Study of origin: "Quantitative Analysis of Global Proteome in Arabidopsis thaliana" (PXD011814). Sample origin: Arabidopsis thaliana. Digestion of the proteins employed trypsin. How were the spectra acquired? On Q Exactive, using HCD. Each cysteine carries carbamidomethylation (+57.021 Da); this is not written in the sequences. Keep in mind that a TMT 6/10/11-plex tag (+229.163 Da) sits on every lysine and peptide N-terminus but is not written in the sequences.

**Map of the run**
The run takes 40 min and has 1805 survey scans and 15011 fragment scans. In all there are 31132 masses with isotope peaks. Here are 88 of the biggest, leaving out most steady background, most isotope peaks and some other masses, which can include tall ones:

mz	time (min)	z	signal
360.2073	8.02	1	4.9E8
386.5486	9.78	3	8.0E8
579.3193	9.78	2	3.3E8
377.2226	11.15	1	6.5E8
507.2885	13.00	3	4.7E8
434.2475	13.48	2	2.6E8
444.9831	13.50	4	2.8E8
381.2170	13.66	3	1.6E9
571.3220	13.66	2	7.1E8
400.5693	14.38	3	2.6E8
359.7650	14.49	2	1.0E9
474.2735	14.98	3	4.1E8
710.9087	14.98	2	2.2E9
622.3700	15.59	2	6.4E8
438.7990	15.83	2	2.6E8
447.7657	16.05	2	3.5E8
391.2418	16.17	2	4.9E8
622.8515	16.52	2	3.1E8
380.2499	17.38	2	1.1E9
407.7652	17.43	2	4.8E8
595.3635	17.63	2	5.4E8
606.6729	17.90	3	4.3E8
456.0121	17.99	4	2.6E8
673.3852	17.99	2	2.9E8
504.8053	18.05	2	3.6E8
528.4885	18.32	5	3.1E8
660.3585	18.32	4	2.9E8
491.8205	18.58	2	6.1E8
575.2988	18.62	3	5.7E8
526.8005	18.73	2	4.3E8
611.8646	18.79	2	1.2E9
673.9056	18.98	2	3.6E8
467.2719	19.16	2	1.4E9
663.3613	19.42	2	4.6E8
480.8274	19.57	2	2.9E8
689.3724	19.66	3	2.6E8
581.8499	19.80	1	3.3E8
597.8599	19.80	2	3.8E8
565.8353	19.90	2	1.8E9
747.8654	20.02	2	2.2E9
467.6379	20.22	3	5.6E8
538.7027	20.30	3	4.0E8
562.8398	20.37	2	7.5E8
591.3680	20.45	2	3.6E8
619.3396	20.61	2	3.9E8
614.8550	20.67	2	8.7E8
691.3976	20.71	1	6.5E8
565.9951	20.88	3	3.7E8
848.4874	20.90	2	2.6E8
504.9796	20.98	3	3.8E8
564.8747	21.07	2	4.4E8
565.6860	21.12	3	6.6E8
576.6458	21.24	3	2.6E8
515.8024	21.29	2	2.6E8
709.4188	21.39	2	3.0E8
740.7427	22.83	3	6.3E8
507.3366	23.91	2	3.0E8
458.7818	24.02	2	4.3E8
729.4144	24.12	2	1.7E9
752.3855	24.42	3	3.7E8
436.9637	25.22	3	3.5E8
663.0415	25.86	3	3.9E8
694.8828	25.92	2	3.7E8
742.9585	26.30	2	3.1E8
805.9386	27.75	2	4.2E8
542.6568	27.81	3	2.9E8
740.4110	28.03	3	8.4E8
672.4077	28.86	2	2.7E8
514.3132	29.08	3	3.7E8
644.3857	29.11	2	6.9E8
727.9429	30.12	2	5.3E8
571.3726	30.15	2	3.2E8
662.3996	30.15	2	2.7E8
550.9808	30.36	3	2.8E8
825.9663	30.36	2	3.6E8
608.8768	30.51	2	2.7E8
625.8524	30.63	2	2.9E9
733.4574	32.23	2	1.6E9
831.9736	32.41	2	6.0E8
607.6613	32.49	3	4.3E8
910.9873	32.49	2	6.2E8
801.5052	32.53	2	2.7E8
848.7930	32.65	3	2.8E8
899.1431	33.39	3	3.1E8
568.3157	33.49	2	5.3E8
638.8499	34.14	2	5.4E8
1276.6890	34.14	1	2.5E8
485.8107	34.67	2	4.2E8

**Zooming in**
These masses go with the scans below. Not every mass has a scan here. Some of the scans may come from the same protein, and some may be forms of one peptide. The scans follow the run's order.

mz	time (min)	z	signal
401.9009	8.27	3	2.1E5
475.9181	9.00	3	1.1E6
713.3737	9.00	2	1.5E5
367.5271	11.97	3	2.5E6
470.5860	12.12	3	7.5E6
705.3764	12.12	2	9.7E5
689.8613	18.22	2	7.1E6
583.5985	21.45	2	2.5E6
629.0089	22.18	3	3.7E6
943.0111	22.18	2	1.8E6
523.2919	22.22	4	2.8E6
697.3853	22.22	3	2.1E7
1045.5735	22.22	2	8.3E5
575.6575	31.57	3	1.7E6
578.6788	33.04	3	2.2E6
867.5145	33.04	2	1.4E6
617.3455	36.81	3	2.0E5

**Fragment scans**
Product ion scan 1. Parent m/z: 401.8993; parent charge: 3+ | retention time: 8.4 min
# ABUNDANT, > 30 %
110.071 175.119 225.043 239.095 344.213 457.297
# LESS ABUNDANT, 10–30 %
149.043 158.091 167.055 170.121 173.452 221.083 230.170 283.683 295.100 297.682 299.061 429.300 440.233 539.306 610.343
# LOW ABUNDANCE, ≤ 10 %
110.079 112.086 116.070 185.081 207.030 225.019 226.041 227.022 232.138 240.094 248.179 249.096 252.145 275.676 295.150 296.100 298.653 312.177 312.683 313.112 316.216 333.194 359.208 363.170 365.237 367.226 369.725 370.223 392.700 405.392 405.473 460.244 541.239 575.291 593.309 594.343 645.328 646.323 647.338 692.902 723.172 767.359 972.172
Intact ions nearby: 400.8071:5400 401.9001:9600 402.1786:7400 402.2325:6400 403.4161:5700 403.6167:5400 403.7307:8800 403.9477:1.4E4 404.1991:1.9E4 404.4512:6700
Identified fragments: 110.071 immonium H | 457.297 b2 | 344.213 b1 | 175.119 y1 | 230.170 cleaved tag | 610.343 y5 | 429.300 a2 | 297.682 b3++ | 539.306 y4 | 158.091 y1-NH3 | 440.233 y3 | 295.150 y2-NH3 | 312.177 y2 | 316.216 a1 | 593.309 y5-NH3 | 112.086 immonium R-NH3
Peptide call: NLHAVQHR
Assignment confidence: leaning, 80%
Other contenders: none found
Source protein: Protein transport protein SEC24 A (SEC24A, Q9SFU0), if the peptide is right

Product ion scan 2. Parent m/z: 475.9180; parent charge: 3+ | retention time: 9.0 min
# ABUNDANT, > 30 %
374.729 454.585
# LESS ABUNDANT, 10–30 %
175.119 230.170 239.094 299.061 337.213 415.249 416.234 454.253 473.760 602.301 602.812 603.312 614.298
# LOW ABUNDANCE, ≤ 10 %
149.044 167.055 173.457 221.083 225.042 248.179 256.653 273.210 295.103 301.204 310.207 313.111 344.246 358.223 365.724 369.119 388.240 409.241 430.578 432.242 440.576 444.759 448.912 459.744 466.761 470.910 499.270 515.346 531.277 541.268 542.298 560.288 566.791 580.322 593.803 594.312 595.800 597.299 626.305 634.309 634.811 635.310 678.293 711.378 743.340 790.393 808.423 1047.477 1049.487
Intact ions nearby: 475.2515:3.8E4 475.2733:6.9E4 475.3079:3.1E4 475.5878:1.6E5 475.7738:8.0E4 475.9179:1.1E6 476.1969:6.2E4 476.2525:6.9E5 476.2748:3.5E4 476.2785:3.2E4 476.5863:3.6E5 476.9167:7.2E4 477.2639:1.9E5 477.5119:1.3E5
Identified fragments: 454.585 precursor-CH4SO+++ | 374.729 y4++ | 614.298 b4-CH4SO | 416.234 b2 | 175.119 y1 | 230.170 cleaved tag | 388.240 a2 | 310.207 y3++ | 432.242 y5++ | 743.340 b5-CH4SO | 365.724 y4-H2O++ | 678.293 b4 | 301.204 b1 | 515.346 y2-NH3 | 499.270 b3-CH4SO | 273.210 a1
Peptide call: ADM[Oxidation]DESKR
Assignment confidence: confident, 99%
Other contenders: none found
Source protein: Ras-related protein RABE1a (RABE1A, O24466) (or a close relative)

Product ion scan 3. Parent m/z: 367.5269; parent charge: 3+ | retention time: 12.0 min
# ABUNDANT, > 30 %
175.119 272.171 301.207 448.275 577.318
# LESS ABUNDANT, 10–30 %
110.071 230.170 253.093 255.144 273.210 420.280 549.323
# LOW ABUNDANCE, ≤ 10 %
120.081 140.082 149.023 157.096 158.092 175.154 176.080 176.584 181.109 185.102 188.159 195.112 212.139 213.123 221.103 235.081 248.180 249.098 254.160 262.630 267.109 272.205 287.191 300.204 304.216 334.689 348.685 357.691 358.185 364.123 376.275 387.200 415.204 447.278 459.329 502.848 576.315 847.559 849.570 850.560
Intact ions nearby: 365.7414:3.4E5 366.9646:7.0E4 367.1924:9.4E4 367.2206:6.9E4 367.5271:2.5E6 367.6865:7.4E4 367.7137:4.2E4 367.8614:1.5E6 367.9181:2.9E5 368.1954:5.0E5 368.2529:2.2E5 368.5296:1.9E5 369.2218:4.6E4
Identified fragments: 272.171 y2 | 301.207 b1 | 175.119 y1 | 577.318 b3 | 448.275 b2 | 230.170 cleaved tag | 549.323 a3 | 273.210 a1 | 110.071 immonium H | 420.280 a2 | 253.093 int. HD | 255.144 y2-NH3 | 120.081 immonium F | 158.092 y1-NH3 | 254.160 y2-H2O | 357.691 b4++ | 249.098 int. EH-H2O | 267.109 int. EH | 387.200 y3 | 415.204 b5++ | 262.630 y4++ | 348.685 b4-H2O++
Peptide call: AFEHDPR
Assignment confidence: confident, 99%
Other contenders: none found
Source protein: Peroxidase 72 (PER72, Q9FJZ9)

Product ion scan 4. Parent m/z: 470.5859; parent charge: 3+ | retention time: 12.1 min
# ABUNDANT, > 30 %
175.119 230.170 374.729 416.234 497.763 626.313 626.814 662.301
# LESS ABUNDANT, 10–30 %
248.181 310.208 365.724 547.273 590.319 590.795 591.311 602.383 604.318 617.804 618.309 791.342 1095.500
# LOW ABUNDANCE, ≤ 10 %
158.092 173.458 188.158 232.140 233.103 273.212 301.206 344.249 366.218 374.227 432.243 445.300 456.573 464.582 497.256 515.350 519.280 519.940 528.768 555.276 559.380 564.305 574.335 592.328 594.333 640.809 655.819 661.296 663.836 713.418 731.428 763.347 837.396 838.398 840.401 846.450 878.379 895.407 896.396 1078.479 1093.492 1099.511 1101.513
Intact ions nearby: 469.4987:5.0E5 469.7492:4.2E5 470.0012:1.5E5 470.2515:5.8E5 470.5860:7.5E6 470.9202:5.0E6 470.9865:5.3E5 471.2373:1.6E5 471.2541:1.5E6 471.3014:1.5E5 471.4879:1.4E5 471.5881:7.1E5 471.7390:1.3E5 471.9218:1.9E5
Relative to scan 2, the neutral mass is about 16.00 Da lighter. Shared peaks include scan 2's b1, b2, y1, y3++, y4++ and y5++. Shifted by that mass: that scan's b4 to 662.301.
Identified fragments: 374.729 y4++ | 662.301 b4 | 416.234 b2 | 497.763 y6++ | 230.170 cleaved tag | 175.119 y1 | 310.208 y3++ | 547.273 b3 | 791.342 b5 | 602.383 y3-NH3 | 365.724 y4-H2O++ | 555.276 y7++ | 301.206 b1 | 515.350 y2-NH3 | 763.347 a5 | 366.218 y4-NH3++ | 158.092 y1-NH3 | 464.582 precursor-H2O+++ | 519.280 a3 | 731.428 y4-NH3 | 273.212 a1 | 846.450 y5-NH3 | 574.335 int. ESK | 878.379 b6 | 432.243 y5++
Peptide call: ADMDESKR
Assignment confidence: confident, 99%
Other contenders: none found
Source protein: Ras-related protein RABE1a (RABE1A, O24466) (or a close relative)

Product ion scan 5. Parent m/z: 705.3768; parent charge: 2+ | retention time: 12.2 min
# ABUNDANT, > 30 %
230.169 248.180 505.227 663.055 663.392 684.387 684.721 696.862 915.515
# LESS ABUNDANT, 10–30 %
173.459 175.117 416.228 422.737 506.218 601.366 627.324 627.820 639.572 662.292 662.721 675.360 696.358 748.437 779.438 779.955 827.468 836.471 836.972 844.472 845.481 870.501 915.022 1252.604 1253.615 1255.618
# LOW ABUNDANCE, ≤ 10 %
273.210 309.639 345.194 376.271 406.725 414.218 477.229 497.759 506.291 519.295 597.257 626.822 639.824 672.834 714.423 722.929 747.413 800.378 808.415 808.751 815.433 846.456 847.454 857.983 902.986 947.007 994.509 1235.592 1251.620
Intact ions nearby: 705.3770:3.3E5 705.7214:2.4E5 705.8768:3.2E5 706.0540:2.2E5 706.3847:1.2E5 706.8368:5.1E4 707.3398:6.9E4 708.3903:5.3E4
The same neutral mass as scan 4, in a different charge state and at about the same time. The peaks in common include that scan's b2, b4, y1 and y6++.
Identified fragments: 230.169 cleaved tag | 696.862 precursor-NH3++ | 662.292 b4 | 696.358 precursor-H2O++ | 748.437 y4 | 175.117 y1 | 416.228 b2 | 994.509 y6 | 497.759 y6++ | 273.210 a1
Peptide call: ADMDESKR
Assignment confidence: leaning, 80%
Other contenders: none found
Source protein: Ras-related protein RABE1a (RABE1A, O24466) (or a close relative), if the peptide is right

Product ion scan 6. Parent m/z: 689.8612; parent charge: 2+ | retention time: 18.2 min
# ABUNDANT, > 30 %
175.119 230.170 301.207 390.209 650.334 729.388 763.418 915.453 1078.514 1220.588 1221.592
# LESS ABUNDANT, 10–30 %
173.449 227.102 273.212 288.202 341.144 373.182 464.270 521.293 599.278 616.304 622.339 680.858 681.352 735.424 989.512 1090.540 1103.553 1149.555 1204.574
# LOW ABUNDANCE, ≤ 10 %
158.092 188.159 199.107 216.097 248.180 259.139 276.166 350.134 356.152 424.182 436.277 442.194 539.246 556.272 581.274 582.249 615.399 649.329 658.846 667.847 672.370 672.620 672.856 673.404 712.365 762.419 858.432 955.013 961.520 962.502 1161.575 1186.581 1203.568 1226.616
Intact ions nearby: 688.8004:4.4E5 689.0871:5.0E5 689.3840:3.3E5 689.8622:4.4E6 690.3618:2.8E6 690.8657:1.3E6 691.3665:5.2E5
Identified fragments: 650.334 b4 | 763.418 b5 | 230.170 cleaved tag | 1078.514 y9 | 301.207 b1 | 175.119 y1 | 729.388 y6 | 915.453 y8 | 390.209 y3 | 616.304 y5 | 273.212 a1 | 989.512 b7 | 599.278 y5-NH3 | 464.270 b2 | 681.352 precursor-NH3++ | 622.339 a4 | 373.182 y3-NH3 | 735.424 a5 | 341.144 int. PEN | 680.858 precursor-H2O++ | 521.293 b3 | 1103.553 b8 | 227.102 int. PE | 276.166 y2 | 436.277 a2 | 858.432 y7 | 259.139 y2-NH3 | 961.520 a7 | 158.092 y1-NH3 | 442.194 int. PENT | 350.134 int. YGE | 216.097 int. NT | 712.365 y6-NH3 | 199.107 int. PE-CO
Peptide call: AYGELPENTR
Assignment confidence: confident, 99%
Other contenders: none found
Source protein: Eukaryotic translation initiation factor 4C (MXH1.2, F4K1D3)

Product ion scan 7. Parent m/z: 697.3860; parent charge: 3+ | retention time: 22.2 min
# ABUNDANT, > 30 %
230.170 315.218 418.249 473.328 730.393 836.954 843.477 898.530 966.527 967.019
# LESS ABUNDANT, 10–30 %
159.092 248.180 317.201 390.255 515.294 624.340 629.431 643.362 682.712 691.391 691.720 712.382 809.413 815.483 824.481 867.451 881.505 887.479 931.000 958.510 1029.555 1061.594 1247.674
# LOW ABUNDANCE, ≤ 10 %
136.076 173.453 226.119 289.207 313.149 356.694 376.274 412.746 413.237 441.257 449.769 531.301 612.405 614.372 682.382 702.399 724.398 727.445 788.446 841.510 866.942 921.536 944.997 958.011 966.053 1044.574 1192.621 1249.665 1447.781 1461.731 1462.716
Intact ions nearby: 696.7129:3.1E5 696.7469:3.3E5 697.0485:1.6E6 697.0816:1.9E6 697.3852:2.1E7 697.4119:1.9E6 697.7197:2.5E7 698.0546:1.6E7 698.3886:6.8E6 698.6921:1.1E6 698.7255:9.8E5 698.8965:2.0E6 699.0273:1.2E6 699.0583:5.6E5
Identified fragments: 836.954 y12++ | 230.170 cleaved tag | 315.218 y3++ | 843.477 b6 | 473.328 y2 | 418.249 b2 | 730.393 b5 | 898.530 y6 | 159.092 immonium W | 1061.594 y7 | 1247.674 y8 | 317.201 b1 | 881.505 y6-NH3 | 1029.555 b7 | 624.340 y8++ | 712.382 b5-H2O | 887.479 y13++ | 643.362 b4 | 629.431 y3 | 390.255 a2 | 815.483 a6 | 809.413 b12++ | 824.481 y5-NH3 | 226.119 int. PQ | 136.076 immonium Y | 376.274 y1 | 841.510 y5 | 531.301 y7++ | 1044.574 y7-NH3 | 724.398 y10++ | 449.769 y6++ | 612.405 y3-NH3 | 1192.621 b8 | 313.149 int. PQS | 412.746 y5-NH3++ | 441.257 y6-NH3++ | 1447.781 y10 | 289.207 a1 | 702.399 a5 | 1461.731 b11
Peptide call: STPQSIWYGPDRPK
Assignment confidence: confident, 99%
Other contenders: none found
Source protein: Chlorophyll a-b binding protein 2.4, chloroplastic (LHCB2.4, Q9XF87) (or a close relative)

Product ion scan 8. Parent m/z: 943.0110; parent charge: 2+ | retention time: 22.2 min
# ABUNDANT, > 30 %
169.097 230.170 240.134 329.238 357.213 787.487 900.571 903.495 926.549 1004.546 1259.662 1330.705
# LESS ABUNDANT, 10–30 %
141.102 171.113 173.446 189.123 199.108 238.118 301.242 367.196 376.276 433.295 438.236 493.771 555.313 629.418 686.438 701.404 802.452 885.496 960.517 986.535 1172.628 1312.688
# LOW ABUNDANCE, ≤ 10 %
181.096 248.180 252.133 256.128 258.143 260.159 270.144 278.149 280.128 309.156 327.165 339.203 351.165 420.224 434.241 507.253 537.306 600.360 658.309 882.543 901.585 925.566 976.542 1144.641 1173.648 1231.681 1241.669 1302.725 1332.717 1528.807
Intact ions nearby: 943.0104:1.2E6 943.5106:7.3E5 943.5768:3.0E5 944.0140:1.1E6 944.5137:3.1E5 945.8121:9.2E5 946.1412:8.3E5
Identified fragments: 357.213 y4 | 1004.546 b8 | 240.134 int. PAA | 329.238 b1 | 230.170 cleaved tag | 1330.705 b12 | 903.495 b7 | 1259.662 b11 | 555.313 y6 | 1172.628 b10 | 986.535 b8-H2O | 802.452 b6 | 1312.688 b12-H2O | 238.118 int. PAS-H2O | 367.196 int. APTP | 701.404 b5 | 301.242 a1 | 438.236 int. PTPAA | 189.123 y2 | 171.113 y2-H2O | 885.496 b7-H2O | 1241.669 b11-H2O | 327.165 int. PASA | 1144.641 a10 | 1528.807 b14 | 270.144 int. TPA | 260.159 y3 | 256.128 int. PAS | 252.133 int. TPA-H2O | 339.203 y4-H2O | 600.360 b4 | 537.306 y6-H2O
Peptide call: VPSSTTTTPASAPTPAAV
Assignment confidence: confident, 99%
Other contenders: none found
Source protein: ATP-dependent zinc metalloprotease FTSH 2, chloroplastic (FTSH2, O80860)

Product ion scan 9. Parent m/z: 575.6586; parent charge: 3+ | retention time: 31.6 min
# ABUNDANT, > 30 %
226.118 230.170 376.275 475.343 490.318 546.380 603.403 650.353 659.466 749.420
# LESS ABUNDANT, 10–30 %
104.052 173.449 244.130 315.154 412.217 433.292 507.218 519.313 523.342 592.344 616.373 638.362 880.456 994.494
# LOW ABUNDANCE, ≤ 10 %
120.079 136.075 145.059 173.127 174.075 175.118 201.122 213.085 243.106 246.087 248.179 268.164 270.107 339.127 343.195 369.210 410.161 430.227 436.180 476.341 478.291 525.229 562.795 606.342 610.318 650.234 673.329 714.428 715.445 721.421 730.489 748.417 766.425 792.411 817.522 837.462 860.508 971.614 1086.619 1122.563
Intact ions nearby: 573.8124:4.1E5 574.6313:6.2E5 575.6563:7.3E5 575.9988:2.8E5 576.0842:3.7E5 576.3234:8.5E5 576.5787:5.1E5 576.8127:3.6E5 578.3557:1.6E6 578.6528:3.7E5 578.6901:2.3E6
Identified fragments: 490.318 y3 | 376.275 y1 | 749.420 b5 | 650.353 b4 | 230.170 cleaved tag | 603.403 y4 | 519.313 b3 | 880.456 b6 | 433.292 y2 | 104.052 immonium M | 120.079 immonium F | 714.428 y5-NH3 | 721.421 a5 | 1122.563 b8
Peptide call: AAFMVMNQLGGK
Assignment confidence: confident, 99%
Other contenders: none found
Source protein: Protein transport protein SEC24 A (SEC24A, Q9SFU0)

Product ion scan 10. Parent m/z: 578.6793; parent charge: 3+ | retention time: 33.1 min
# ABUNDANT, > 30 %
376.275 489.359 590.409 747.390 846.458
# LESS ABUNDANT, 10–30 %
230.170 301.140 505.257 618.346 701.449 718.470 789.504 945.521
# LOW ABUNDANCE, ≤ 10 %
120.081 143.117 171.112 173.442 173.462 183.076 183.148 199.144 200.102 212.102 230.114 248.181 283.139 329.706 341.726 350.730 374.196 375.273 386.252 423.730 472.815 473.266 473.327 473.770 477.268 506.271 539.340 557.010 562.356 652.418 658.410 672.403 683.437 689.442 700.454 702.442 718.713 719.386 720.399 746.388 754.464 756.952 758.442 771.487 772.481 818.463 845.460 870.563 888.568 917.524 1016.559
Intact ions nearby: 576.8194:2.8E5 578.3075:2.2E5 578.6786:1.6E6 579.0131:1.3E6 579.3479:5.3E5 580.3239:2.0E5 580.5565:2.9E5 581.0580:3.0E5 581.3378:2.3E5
Identified fragments: 747.390 b5 | 846.458 b6 | 376.275 y1 | 489.359 y2 | 590.409 y3 | 789.504 y5 | 718.470 y4 | 618.346 b4 | 945.521 b7 | 230.170 cleaved tag | 505.257 b3 | 701.449 y4-NH3 | 1016.559 b8 | 700.454 y4-H2O | 818.463 a6 | 771.487 y5-H2O | 230.114 int. QT | 200.102 int. AQ | 772.481 y5-NH3 | 350.730 y4-H2O++ | 212.102 int. QT-H2O | 888.568 y6 | 171.112 int. VA | 386.252 y5-H2O++ | 672.403 y10-NH3++ | 870.563 y6-H2O | 477.268 a3 | 143.117 int. VA-CO | 199.144 int. VV
Peptide call: SGMLEVVAQTIK
Assignment confidence: confident, 99%
Other contenders: none found
Source protein: Protein transport protein SEC24 A (SEC24A, Q9SFU0)

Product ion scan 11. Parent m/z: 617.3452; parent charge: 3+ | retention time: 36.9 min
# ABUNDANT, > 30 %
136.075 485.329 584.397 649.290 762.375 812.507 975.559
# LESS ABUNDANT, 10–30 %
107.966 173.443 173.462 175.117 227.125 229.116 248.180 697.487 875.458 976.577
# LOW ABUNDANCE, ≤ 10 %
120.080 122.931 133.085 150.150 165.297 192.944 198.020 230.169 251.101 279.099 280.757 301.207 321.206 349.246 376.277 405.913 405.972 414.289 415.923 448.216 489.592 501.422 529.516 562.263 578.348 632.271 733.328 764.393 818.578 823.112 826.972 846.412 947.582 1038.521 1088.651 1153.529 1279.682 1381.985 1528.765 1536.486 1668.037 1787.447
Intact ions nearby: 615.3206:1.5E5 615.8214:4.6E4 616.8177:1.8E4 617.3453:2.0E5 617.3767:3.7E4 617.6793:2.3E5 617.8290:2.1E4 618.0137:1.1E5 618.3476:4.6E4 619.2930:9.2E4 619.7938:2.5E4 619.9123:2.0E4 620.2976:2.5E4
Identified fragments: 812.507 b6 | 136.075 immonium Y | 762.375 y7 | 649.290 y6 | 584.397 b4 | 485.329 b3 | 975.559 b7 | 875.458 y8 | 697.487 b5 | 175.117 y1 | 229.116 int. ID | 562.263 y5 | 448.216 y4 | 1038.521 y9 | 230.169 cleaved tag | 632.271 y6-NH3 | 1088.651 b8 | 947.582 a7 | 414.289 b2 | 279.099 int. DY | 251.101 int. DY-CO | 301.207 b1
Peptide call: ALAVIDYLISNGSER
Assignment confidence: confident, 99%
Other contenders: none found
Source protein: Maltase (AT9943_LOCUS18913, A0A7G2FDZ4)

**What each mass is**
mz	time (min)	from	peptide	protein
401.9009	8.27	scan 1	NLHAVQHR (uncertain)	SEC24A, if the peptide is right
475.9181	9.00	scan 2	ADM[Oxidation]DESKR	RABE1A (or a close relative)
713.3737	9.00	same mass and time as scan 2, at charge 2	ADM[Oxidation]DESKR	RABE1A (or a close relative)
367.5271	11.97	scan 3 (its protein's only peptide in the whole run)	AFEHDPR	PER72 (rests on one peptide)
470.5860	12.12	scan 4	ADMDESKR	RABE1A (or a close relative)
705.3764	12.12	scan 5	ADMDESKR (uncertain)	RABE1A (or a close relative), if the peptide is right
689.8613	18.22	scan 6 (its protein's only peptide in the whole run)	AYGELPENTR	MXH1.2 (rests on one peptide)
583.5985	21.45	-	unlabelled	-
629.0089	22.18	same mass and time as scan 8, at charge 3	VPSSTTTTPASAPTPAAV	FTSH2
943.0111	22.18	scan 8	VPSSTTTTPASAPTPAAV	FTSH2
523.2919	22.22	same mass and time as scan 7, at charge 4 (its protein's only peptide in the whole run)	STPQSIWYGPDRPK	LHCB2.4 (or a close relative) (rests on one peptide)
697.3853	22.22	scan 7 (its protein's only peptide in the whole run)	STPQSIWYGPDRPK	LHCB2.4 (or a close relative) (rests on one peptide)
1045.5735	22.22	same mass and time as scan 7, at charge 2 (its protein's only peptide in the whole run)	STPQSIWYGPDRPK	LHCB2.4 (or a close relative) (rests on one peptide)
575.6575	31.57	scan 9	AAFMVMNQLGGK	SEC24A
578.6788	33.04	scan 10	SGMLEVVAQTIK	SEC24A
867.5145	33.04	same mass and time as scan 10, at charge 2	SGMLEVVAQTIK	SEC24A
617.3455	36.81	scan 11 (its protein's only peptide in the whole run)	ALAVIDYLISNGSER	Maltase (A0A7G2FDZ4) (rests on one peptide)

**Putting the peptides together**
- Scans 9 and 10: 2 peptides of Protein transport protein SEC24 A (SEC24A, Q9SFU0). These scans cover residues 461-472 and 564-575 of its 1038 residues. Scan 1 may belong here too.